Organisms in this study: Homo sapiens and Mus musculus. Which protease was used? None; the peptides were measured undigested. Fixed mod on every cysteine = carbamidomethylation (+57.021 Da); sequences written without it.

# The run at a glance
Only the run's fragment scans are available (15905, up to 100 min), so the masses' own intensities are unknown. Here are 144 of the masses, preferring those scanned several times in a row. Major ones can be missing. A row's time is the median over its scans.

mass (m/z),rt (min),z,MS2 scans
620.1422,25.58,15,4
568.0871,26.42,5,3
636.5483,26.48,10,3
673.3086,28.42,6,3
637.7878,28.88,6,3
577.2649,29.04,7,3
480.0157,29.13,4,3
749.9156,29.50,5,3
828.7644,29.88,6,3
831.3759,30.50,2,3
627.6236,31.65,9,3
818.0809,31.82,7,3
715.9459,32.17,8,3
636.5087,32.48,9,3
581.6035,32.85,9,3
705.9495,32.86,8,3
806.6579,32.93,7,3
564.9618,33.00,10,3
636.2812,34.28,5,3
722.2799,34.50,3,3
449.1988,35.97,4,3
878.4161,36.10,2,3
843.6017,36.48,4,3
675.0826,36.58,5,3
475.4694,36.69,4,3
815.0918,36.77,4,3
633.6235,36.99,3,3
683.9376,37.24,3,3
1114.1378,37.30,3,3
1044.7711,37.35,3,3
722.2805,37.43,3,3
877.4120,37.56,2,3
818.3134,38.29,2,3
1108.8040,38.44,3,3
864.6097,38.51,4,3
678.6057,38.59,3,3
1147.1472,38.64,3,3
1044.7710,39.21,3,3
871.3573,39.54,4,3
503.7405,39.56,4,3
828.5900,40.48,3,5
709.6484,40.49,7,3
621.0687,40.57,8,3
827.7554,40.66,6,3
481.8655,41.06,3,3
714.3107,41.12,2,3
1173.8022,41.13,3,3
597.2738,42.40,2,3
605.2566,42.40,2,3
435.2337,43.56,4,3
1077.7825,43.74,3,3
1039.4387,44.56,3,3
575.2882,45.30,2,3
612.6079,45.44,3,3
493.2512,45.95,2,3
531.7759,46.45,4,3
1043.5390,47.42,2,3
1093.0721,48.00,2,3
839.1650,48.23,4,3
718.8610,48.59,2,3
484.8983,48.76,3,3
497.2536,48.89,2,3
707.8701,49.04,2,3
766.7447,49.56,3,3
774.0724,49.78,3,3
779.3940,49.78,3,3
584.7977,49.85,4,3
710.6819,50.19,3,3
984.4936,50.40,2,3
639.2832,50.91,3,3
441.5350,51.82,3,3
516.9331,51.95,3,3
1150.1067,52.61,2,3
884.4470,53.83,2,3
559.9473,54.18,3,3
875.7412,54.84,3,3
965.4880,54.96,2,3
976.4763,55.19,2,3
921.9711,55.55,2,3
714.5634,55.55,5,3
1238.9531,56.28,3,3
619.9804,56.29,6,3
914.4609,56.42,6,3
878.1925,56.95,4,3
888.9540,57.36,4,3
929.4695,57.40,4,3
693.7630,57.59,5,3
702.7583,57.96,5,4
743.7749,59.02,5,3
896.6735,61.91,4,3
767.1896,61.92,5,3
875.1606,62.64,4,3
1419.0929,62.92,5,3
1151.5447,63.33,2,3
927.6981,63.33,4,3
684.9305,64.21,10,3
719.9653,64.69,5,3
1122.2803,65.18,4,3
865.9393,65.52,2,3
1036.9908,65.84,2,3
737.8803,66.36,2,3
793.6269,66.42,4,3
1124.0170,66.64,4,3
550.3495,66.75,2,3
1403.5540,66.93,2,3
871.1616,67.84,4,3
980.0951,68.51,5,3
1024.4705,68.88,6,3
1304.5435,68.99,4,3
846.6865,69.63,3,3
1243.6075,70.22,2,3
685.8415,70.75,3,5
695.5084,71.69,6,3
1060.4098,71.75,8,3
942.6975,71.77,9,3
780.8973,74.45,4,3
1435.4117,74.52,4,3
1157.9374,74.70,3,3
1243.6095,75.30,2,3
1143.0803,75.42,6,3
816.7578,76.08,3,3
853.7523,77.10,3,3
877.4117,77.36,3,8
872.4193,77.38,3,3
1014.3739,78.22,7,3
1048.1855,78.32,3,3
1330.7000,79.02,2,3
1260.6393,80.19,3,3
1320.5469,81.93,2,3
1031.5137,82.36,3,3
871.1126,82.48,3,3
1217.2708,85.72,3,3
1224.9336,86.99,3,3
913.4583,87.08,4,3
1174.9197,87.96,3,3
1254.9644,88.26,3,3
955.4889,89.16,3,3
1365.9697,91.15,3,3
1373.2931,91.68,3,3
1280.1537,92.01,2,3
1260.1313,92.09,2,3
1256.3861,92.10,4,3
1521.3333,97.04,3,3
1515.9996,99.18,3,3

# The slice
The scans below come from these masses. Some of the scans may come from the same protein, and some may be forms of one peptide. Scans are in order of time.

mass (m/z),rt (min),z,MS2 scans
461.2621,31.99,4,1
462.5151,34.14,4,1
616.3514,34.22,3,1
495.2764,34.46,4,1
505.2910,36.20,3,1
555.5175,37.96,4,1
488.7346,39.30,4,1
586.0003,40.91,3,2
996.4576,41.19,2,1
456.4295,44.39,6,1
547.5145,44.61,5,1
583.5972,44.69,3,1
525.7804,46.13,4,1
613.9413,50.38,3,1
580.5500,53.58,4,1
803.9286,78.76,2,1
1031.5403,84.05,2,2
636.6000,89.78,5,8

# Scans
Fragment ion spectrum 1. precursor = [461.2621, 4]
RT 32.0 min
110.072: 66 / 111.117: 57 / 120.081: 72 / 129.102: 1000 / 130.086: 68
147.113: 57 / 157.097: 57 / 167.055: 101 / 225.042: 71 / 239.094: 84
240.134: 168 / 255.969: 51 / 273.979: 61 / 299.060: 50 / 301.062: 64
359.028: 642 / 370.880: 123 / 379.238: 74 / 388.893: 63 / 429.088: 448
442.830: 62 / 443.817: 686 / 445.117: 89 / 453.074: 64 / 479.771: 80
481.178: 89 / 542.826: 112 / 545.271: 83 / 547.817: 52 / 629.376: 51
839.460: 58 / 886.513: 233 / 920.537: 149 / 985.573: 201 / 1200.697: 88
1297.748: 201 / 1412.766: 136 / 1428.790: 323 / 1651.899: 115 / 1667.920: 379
Peak labels: 147.11 = y1 +K, 629.38 = y5, 379.24 = y6²⁺ +K, 886.51 = y7 +E, 985.57 = y8 +V, 542.83 = y9²⁺ +V, 1297.75 = y11 +VN, 1428.79 = y12 +M, 157.10 = b2 +GV, 545.27 = b5 +EKM, 130.09 = y1-NH3, 1667.92 = y14-H2O, 839.46 = b8-H2O, 129.10 = a2
Rank 1: GVEKMVNVVEKRPTQK (confident)
From: Neuroendocrine convertase 1 (Pcsk1, P63239, Mus musculus)

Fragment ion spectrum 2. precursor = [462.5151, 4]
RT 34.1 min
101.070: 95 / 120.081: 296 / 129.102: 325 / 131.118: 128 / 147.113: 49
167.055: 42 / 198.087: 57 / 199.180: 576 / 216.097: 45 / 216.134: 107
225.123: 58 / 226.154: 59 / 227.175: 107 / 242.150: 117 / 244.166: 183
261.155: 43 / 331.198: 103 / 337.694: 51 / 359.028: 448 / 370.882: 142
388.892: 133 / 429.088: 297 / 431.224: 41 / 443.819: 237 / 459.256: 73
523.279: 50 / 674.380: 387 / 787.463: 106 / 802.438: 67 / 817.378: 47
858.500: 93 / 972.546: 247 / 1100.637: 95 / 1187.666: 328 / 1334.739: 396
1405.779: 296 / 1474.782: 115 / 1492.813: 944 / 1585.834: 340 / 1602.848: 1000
Peak labels: 147.11 = y1 +K, 244.17 = y2 +P, 331.20 = y3 +S, 459.26 = y4 +Q, 674.38 = y6 +SK, 337.69 = y6²⁺, 787.46 = y7 +L, 858.50 = y8 +A, 972.55 = y9 +N, 1100.64 = y10 +K, 1187.67 = y11 +S, 1334.74 = y12 +F, 1405.78 = y13 +A, 1492.81 = y14 +S, 227.18 = b2 +LL, 802.44 = b15²⁺, 129.10 = y1-H2O, 226.15 = y2-H2O, 1474.78 = y14-H2O, 1602.85 = y15-H2O, 199.18 = a2, 198.09 = int(QS-H2O), 216.10 = int(QS), 216.13 = int(SK), 242.15 = int(LQ), 431.22 = int(SKQS), 101.07 = imm Q, 120.08 = imm F
Rank 1: LLQSAFSKNALSKQSPK (confident)
From: Neuroendocrine convertase 1 (Pcsk1, P63239, Mus musculus)

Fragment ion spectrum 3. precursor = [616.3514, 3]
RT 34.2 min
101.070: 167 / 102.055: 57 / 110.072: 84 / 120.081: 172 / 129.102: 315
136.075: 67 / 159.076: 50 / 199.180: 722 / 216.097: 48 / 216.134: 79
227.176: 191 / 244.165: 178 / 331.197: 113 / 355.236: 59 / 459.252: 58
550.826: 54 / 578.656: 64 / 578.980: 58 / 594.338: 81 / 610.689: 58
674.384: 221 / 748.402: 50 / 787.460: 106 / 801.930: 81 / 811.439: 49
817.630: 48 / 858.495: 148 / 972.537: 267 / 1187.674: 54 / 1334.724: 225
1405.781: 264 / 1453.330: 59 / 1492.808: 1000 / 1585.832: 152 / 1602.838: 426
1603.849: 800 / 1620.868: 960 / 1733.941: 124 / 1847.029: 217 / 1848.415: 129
The same neutral mass as scan 2, in a different charge state and at about the same time. Recurring here: scan 2's y6, y7, y8, y9, y11, y12, y13 and y14.
Peak labels: 244.17 = y2 +PK, 331.20 = y3 +S, 459.25 = y4 +Q, 674.38 = y6 +SK, 787.46 = y7 +L, 858.50 = y8 +A, 972.54 = y9 +N, 550.83 = y10²⁺ +K, 1187.67 = y11 +S, 594.34 = y11²⁺, 1334.72 = y12 +F, 1405.78 = y13 +A, 1492.81 = y14 +S, 1620.87 = y15 +Q, 1733.94 = y16 +L, 578.66 = y16³⁺, 227.18 = b2 +LL, 355.24 = b3 +Q, 1603.85 = b15, 129.10 = y1-H2O, 1602.84 = y15-H2O, 801.93 = y15-H2O²⁺, 199.18 = a2, 1847.03 = p, 159.08 = int(SA), 216.10 = int(QS), 216.13 = int(SK), 101.07 = imm Q, 120.08 = imm F
Rank 1: LLQSAFSKNALSKQSPK (confident)
From: Neuroendocrine convertase 1 (Pcsk1, P63239, Mus musculus)

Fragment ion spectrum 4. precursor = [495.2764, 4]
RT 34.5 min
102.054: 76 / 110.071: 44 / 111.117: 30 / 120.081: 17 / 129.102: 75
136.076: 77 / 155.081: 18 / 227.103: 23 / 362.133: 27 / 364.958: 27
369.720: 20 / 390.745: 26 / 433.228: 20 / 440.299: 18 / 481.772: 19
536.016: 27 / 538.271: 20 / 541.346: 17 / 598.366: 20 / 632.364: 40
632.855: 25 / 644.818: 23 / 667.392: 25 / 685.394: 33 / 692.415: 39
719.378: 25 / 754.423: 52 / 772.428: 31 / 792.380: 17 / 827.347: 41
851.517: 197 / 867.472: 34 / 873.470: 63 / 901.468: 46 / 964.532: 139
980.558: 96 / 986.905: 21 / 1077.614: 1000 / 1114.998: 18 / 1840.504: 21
Peak labels: 390.75 = y7²⁺, 851.52 = y8 +A, 980.56 = y9 +E, 1077.61 = y10 +P, 440.30 = b4, 541.35 = b5 +T, 598.37 = b6 +G, 685.39 = b7 +S, 772.43 = b8 +S, 901.47 = b9 +E, 719.38 = b15²⁺, 692.42 = y6-NH3, 481.77 = y9-H2O²⁺, 667.39 = b7-H2O, 754.42 = b8-H2O, 227.10 = int(EP), 102.05 = imm E
Rank 1: GRILTGSSEPEAAPAPRRL (confident)
From: ProSAAS (Pcsk1n, Q9QXV0, Mus musculus)

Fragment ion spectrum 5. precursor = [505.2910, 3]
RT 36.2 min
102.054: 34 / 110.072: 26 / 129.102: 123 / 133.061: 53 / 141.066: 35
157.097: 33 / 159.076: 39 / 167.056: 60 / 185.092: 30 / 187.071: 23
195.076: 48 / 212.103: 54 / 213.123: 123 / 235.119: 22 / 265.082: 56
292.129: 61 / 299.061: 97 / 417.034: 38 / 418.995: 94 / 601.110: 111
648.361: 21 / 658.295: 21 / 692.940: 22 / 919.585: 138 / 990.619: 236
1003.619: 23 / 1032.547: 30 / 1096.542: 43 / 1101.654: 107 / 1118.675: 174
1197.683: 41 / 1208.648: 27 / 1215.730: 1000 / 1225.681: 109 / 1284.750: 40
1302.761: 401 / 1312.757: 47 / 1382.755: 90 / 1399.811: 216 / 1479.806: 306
Peak labels: 213.12 = y2 +PP, 919.59 = y8, 990.62 = y9 +A, 1118.68 = y10 +Q, 1215.73 = y11 +P, 1302.76 = y12 +S, 1399.81 = y13 +P, 212.10 = b2 +NP, 1101.65 = y10-NH3, 1284.75 = y12-H2O, 195.08 = b2-NH3, 157.10 = int(PS-CO), 185.09 = int(PS)
Rank 1: NPSPQAPARRLLPP (confident)
From: ProSAAS (Pcsk1n, Q9QXV0, Mus musculus)

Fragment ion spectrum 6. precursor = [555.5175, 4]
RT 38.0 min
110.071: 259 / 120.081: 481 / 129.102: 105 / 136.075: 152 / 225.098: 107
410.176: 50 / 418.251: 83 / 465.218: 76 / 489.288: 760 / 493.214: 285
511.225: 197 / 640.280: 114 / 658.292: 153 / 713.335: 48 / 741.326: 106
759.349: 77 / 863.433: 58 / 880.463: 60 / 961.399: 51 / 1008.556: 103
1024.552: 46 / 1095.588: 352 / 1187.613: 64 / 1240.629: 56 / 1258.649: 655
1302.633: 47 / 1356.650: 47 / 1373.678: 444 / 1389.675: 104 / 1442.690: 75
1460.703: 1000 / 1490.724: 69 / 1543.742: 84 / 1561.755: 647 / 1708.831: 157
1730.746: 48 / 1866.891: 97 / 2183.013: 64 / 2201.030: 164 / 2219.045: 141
Peak labels: 489.29 = y4, 880.46 = y7 +YLD, 1008.56 = y8 +K, 1095.59 = y9 +S, 1258.65 = y10 +Y, 1373.68 = y11 +D, 1460.70 = y12 +S, 1561.76 = y13 +T, 1708.83 = y14 +F, 1866.89 = y16 +GT, 225.10 = b2 +HS, 410.18 = b4 +QG, 511.23 = b5 +T, 658.29 = b6 +F, 961.40 = b9 +TSD, 1730.75 = b15, 863.43 = y7-NH3, 1240.63 = y10-H2O, 1356.65 = y11-NH3, 1442.69 = y12-H2O, 1543.74 = y13-H2O, 493.21 = b5-H2O, 640.28 = b6-H2O, 741.33 = b7-H2O, 2219.05 = p, 110.07 = imm H, 120.08 = imm F, 136.08 = imm Y
Rank 1: HSQGTFTSDYSKYLDSRRA (confident)
From: Pro-glucagon (Gcg, P55095, Mus musculus)

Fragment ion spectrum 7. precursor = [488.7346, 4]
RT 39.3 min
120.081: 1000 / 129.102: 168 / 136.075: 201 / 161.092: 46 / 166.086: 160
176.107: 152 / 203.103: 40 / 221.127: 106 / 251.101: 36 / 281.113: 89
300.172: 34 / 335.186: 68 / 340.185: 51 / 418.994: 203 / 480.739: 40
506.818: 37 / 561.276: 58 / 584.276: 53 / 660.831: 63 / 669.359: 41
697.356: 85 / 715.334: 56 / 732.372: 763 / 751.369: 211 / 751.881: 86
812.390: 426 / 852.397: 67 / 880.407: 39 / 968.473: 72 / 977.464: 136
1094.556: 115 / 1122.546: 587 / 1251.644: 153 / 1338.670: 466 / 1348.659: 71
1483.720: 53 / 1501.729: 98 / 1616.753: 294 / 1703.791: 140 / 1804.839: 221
Peak labels: 732.37 = y6, 480.74 = y8²⁺ +LD, 1251.64 = y10 +KY, 1338.67 = y11 +S, 1501.73 = y12 +Y, 751.37 = y12²⁺, 1616.75 = y13 +D, 1703.79 = y14 +S, 852.40 = y14²⁺, 1804.84 = y15 +T, 660.83 = y11-H2O²⁺, 1483.72 = y12-H2O, 221.13 = a2, 251.10 = int(YS), 120.08 = imm F, 136.08 = imm Y
Rank 1: FTSDYSKYLDSRRAQD (confident)
From: Pro-glucagon (Gcg, P55095, Mus musculus)

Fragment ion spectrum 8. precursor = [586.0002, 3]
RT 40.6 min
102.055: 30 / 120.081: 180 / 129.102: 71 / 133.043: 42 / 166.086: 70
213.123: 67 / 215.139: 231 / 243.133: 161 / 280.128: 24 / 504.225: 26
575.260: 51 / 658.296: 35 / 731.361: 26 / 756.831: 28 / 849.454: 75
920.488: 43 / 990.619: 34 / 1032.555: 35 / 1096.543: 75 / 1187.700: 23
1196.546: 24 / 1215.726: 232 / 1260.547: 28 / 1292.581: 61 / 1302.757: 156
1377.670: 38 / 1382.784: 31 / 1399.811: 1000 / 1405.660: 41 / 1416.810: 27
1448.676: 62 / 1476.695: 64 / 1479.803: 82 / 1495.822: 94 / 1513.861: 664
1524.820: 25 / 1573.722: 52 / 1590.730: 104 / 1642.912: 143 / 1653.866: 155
Against scan 5, the neutral mass is about 242.13 Da heavier. Recurring here: scan 5's y2, y9, y11, y12 and y13.
Peak labels: 213.12 = y2 +PP, 990.62 = y9, 1215.73 = y11 +PQ, 1302.76 = y12 +S, 1399.81 = y13 +P, 1513.86 = y14 +N, 1642.91 = y15 +E, 243.13 = b2 +LE, 1382.78 = y13-NH3, 215.14 = a2, 102.06 = imm E
Rank 1: LENPSPQAPARRLLPP (probable)
From: ProSAAS (Pcsk1n, Q9QXV0, Mus musculus)

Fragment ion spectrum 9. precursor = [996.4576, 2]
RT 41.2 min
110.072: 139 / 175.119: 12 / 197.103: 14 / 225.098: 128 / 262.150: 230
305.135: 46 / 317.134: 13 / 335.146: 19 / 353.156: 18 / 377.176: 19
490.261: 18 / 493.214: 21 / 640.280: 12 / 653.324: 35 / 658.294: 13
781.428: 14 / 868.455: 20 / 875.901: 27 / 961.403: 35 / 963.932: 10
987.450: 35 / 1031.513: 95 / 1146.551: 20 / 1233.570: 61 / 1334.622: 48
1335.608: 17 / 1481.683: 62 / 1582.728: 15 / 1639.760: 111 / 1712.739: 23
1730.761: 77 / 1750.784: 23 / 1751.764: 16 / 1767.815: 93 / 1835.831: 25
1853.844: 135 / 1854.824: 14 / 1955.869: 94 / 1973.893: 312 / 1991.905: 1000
Against scan 6, the neutral mass is about 227.14 Da lighter. Shared peaks include that scan's b2, b6, b9 and b15. Shifted by that mass: that scan's y4 to 262.15 (y2 here), y7 to 653.32 (y5 here), y8 to 781.43 (y6 here), y9 to 868.46 (y7 here), y10 to 1031.51 (y8 here).
Peak labels: 175.12 = y1 +R, 262.15 = y2 +S, 377.18 = y3 +D, 490.26 = y4 +L, 653.32 = y5 +Y, 781.43 = y6 +K, 868.46 = y7 +S, 1031.51 = y8 +Y, 1146.55 = y9 +D, 1233.57 = y10 +S, 1334.62 = y11 +T, 1481.68 = y12 +F, 1582.73 = y13 +T, 1639.76 = y14 +G, 1767.82 = y15 +Q, 225.10 = b2 +HS, 353.16 = b3 +Q, 658.29 = b6 +GTF, 961.40 = b9 +TSD, 1730.76 = b15, 1750.78 = y15-NH3, 875.90 = y15-NH3²⁺, 335.15 = b3-H2O, 493.21 = b5-H2O, 640.28 = b6-H2O, 1712.74 = b15-H2O, 197.10 = a2, 987.45 = p-H2O²⁺, 1991.91 = p, 110.07 = imm H
Rank 1: HSQGTFTSDYSKYLDSR (confident)
From: Pro-glucagon (Gcg, P55095, Mus musculus)

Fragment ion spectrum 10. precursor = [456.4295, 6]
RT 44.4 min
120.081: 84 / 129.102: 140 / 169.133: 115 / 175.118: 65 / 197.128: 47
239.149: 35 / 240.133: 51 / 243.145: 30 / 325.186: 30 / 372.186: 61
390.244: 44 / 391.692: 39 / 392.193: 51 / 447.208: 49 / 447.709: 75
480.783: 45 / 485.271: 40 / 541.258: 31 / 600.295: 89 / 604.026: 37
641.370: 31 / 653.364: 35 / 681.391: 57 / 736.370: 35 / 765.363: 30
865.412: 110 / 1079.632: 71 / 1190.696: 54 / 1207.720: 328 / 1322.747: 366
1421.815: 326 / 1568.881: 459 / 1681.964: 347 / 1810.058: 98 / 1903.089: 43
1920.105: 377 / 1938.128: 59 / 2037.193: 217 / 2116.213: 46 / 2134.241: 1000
Peak labels: 175.12 = y1 +R, 390.24 = y3 +SK, 1079.63 = y8, 1207.72 = y9 +K, 1322.75 = y10 +D, 1421.82 = y11 +V, 1568.88 = y12 +F, 1681.96 = y13 +L, 1810.06 = y14 +K, 604.03 = y14³⁺, 1938.13 = y15 +Q, 2037.19 = y16 +V, 2134.24 = y17 +P, 243.15 = b2 +NK, 372.19 = b3 +E, 485.27 = b4 +L, 600.30 = b5 +D, 1190.70 = y9-NH3, 653.36 = y10-NH3²⁺, 1920.11 = y15-H2O, 2116.21 = y17-H2O, 169.13 = int(PV-CO), 197.13 = int(PV), 325.19 = int(PVQ), 120.08 = imm F
Rank 1: NKELDPVQKLFVDKIREYKSKR (probable)
From: ATP synthase peripheral stalk subunit F6, mitochondrial (Atp5pf, P97450, Mus musculus)

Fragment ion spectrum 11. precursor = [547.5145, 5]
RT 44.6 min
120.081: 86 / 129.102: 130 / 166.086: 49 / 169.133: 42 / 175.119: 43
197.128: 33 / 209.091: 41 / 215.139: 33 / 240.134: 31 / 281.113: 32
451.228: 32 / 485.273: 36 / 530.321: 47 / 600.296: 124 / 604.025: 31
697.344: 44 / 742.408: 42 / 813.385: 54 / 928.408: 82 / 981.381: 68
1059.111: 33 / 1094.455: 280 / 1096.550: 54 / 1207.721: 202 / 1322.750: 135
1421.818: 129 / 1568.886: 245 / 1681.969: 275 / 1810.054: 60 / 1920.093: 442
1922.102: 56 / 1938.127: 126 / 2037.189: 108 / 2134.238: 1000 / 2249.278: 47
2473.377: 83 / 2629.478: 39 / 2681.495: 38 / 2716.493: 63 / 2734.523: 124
Same neutral mass as scan 10, at another charge and at about the same time. The peaks in common include scan 10's y11, y12, y13, y14, y14³⁺, y15, y16 and y17.
Peak labels: 175.12 = y1 +R, 1207.72 = y9, 1322.75 = y10 +D, 1421.82 = y11 +V, 1568.89 = y12 +F, 1681.97 = y13 +L, 1810.05 = y14 +K, 604.03 = y14³⁺, 1938.13 = y15 +Q, 2037.19 = y16 +V, 2134.24 = y17 +P, 2249.28 = y18 +D, 485.27 = b4, 600.30 = b5 +D, 697.34 = b6 +P, 1920.09 = y15-H2O, 1059.11 = y17-NH3²⁺, 2473.38 = y20-H2O, 169.13 = int(PV-CO), 197.13 = int(PV), 120.08 = imm F
Rank 1: NKELDPVQKLFVDKIREYKSKR (confident)
From: ATP synthase peripheral stalk subunit F6, mitochondrial (Atp5pf, P97450, Mus musculus)

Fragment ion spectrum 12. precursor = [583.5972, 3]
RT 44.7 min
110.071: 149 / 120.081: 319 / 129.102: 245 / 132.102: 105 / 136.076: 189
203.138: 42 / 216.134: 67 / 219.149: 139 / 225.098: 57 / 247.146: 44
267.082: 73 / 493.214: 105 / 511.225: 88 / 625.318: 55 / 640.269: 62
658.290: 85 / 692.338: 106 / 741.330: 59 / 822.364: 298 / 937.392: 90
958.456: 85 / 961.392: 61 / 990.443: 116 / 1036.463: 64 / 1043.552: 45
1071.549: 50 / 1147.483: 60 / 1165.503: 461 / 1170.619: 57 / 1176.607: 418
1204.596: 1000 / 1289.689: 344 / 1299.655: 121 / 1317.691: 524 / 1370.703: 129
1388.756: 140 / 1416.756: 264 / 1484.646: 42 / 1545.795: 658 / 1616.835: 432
Against scan 9, the neutral mass is about 243.13 Da lighter. Recurring here: scan 9's b2, b6 and b9. Shifted by that mass: scan 9's y7 to 625.32 (y5 here), y10 to 990.44 (y8 here).
Peak labels: 625.32 = y5, 990.44 = y8 +SDY, 225.10 = b2 +HS, 511.23 = b5 +QGT, 658.29 = b6 +F, 961.39 = b9 +TSD, 493.21 = b5-H2O, 741.33 = b7-H2O, 1484.65 = b13-H2O, 110.07 = imm H, 120.08 = imm F, 136.08 = imm Y
Rank 1: HSQGTFTSDYSKYLD (probable)
From: Pro-glucagon (Gcg, P55095, Mus musculus)

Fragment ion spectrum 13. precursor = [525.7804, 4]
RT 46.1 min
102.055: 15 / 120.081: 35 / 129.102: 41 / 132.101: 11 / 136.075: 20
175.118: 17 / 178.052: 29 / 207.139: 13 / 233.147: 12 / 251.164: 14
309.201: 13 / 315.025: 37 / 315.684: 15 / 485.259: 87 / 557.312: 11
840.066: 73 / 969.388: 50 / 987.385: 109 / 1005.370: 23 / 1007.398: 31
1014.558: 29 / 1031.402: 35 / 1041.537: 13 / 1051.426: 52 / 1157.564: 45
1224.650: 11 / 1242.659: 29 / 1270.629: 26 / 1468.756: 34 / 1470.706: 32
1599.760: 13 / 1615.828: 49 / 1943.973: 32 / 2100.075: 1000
Peak labels: 175.12 = y1 +R, 251.16 = y4²⁺ +LGR, 315.68 = y5²⁺ +E, 1014.56 = y9, 557.31 = y10²⁺ +V, 1242.66 = y11 +E, 1468.76 = y13 +PE, 1615.83 = y14 +F, 485.26 = b4, 1157.56 = b10, 1270.63 = b11 +I, 1470.71 = b13 +AE, 1599.76 = b14 +E, 1224.65 = y11-H2O, 2100.08 = p, 102.06 = imm E, 120.08 = imm F
Rank 1: GRRDFPEEVAIAEELGRR (confident)
From: Pro-glucagon (Gcg, P55095, Mus musculus)

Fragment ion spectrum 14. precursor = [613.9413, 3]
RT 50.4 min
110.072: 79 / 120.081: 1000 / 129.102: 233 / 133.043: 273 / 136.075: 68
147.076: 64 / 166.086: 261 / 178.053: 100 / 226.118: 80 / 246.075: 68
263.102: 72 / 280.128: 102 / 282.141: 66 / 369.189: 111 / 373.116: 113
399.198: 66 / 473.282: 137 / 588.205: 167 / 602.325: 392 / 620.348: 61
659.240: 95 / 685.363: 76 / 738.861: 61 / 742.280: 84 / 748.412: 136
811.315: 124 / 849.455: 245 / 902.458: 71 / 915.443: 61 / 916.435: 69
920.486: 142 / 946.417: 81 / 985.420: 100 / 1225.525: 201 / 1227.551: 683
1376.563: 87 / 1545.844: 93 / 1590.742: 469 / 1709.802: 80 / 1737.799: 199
Peak labels: 147.08 = y1 +Q, 920.49 = y8, 226.12 = b3 +APG, 659.24 = b7, 742.28 = b8-H2O, 588.21 = int(PGADSC), 120.08 = imm F, 133.04 = imm C(cam)
Rank 1: APGADSCTCFVNRASVQ (likely)
From: Neuronal acetylcholine receptor subunit beta-2 (CHRNB2, P17787, Homo sapiens), if the peptide is right

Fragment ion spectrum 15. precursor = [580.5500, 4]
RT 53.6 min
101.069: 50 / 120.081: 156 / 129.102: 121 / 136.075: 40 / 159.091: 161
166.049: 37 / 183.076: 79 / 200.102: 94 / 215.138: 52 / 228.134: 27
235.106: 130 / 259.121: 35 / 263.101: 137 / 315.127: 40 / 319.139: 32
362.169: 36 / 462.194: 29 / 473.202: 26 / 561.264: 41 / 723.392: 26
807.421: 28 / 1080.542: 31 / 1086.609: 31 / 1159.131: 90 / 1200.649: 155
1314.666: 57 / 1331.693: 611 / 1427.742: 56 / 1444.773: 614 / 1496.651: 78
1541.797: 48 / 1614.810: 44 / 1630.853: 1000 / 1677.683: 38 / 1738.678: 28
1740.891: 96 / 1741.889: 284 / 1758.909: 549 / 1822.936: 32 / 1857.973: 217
Peak labels: 1086.61 = y9, 1200.65 = y10 +N, 1331.69 = y11 +M, 1444.77 = y12 +L, 1630.85 = y13 +W, 1758.91 = y14 +Q, 1857.97 = y15 +V, 200.10 = b2 +AQ, 315.13 = b3 +D, 462.19 = b4 +F, 561.26 = b5 +V, 1314.67 = y11-NH3, 1427.74 = y12-NH3, 807.42 = y13-NH3²⁺, 1740.89 = y14-H2O, 1741.89 = y14-NH3, 183.08 = b2-NH3, 228.13 = int(VQ), 235.11 = int(DF-CO), 263.10 = int(DF), 362.17 = int(DFV), 101.07 = imm Q, 120.08 = imm F, 159.09 = imm W
Rank 1: AQDFVQWLMNTKRNRNNIA (confident)
From: Pro-glucagon (Gcg, P55095, Mus musculus)

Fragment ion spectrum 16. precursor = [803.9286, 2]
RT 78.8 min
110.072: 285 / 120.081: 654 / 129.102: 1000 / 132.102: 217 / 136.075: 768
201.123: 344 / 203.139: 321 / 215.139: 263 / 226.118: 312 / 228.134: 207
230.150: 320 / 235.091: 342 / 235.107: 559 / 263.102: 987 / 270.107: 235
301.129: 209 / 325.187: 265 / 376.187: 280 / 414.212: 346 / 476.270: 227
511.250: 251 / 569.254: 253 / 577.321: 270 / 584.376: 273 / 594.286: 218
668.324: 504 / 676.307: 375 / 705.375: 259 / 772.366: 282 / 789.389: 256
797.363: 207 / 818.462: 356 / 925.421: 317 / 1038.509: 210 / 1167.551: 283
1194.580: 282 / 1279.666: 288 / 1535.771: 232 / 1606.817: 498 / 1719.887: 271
Peak labels: 235.09 = y2 +TD, 476.27 = y4 +KI, 577.32 = y5 +T, 705.38 = y6 +Q, 818.46 = y7 +I, 263.10 = b2 +DF, 376.19 = b3 +I, 676.31 = b5 +NW, 789.39 = b6 +L, 772.37 = b6-NH3, 235.11 = a2, 414.21 = int(INW), 120.08 = imm F
Rank 1: DFINWLIQTKITD (confident)
From: Pro-glucagon (Gcg, P55095, Mus musculus)

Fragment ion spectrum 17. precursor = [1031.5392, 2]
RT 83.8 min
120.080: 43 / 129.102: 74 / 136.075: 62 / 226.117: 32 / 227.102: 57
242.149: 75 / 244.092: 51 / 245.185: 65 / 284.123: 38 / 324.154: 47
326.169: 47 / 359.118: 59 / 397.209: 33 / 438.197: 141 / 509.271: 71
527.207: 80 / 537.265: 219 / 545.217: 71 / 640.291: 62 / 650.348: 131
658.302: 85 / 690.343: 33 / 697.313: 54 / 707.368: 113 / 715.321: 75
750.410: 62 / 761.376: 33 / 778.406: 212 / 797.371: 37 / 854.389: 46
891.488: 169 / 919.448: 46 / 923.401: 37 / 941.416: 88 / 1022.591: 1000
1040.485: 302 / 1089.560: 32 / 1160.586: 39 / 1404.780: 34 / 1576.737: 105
Peak labels: 245.19 = y2 +LL, 1022.59 = y10, 545.22 = b5, 658.30 = b6 +L, 715.32 = b7 +G, 941.42 = b9 +PE, 1040.49 = b10 +V, 1576.74 = b15, 284.12 = b3-H2O, 527.21 = b5-H2O, 640.29 = b6-H2O, 697.31 = b7-H2O, 923.40 = b9-H2O, 227.10 = int(PE), 242.15 = int(LGA), 244.09 = int(DQ), 324.15 = int(PPE), 326.17 = int(PEV), 359.12 = int(DQD), 397.21 = int(LGPE), 438.20 = int(PPEN), 537.27 = int(PPENV), 650.35 = int(PPENVL)
Rank 1: SVDQDLGPEVPPENVLGALL (probable)
From: ProSAAS (Pcsk1n, Q9QXV0, Mus musculus)

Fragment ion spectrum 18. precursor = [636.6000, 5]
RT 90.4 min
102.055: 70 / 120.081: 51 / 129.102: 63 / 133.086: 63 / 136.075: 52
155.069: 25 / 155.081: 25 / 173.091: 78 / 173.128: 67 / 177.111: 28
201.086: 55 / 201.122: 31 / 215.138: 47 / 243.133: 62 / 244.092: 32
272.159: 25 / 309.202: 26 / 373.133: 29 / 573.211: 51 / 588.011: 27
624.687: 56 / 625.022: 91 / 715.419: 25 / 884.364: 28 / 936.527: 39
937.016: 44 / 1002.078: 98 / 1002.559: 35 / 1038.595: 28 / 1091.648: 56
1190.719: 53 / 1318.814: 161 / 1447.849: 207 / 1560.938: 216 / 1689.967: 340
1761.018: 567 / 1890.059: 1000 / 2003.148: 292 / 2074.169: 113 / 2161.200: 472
Peak labels: -
Rank 1: none found

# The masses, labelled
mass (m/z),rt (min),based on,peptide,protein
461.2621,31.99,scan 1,GVEKMVNVVEKRPTQK,Pcsk1
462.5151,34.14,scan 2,LLQSAFSKNALSKQSPK,Pcsk1
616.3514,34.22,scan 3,LLQSAFSKNALSKQSPK,Pcsk1
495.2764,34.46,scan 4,GRILTGSSEPEAAPAPRRL,Pcsk1n
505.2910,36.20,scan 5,NPSPQAPARRLLPP,Pcsk1n
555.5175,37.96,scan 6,HSQGTFTSDYSKYLDSRRA,Gcg
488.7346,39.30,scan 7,FTSDYSKYLDSRRAQD,Gcg
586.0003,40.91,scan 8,LENPSPQAPARRLLPP,Pcsk1n
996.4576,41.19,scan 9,HSQGTFTSDYSKYLDSR,Gcg
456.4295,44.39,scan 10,NKELDPVQKLFVDKIREYKSKR,Atp5pf
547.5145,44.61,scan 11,NKELDPVQKLFVDKIREYKSKR,Atp5pf
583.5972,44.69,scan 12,HSQGTFTSDYSKYLD,Gcg
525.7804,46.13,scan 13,GRRDFPEEVAIAEELGRR,Gcg
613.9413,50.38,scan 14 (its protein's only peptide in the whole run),APGADSCTCFVNRASVQ (uncertain),"CHRNB2, if the peptide is right (rests on one peptide)"
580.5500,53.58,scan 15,AQDFVQWLMNTKRNRNNIA,Gcg
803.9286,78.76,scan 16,DFINWLIQTKITD,Gcg
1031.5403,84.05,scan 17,SVDQDLGPEVPPENVLGALL,Pcsk1n
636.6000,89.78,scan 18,unknown,-

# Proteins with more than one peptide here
- Scans 1, 2 and 3: 2 peptides of Neuroendocrine convertase 1 (Pcsk1, P63239, Mus musculus). These scans cover residues 619-634 and 670-686 of its 753 residues.
- Scans 4, 5, 8 and 17: 4 peptides of ProSAAS (Pcsk1n, Q9QXV0, Mus musculus). These scans cover residues 198-216, 219-238 and 243-258 of its 258 residues.
- Scans 6, 7, 9, 12, 13, 15 and 16: 7 peptides of Pro-glucagon (Gcg, P55095, Mus musculus). These scans cover residues 53-89, 128-145 and 166-178 of its 180 residues.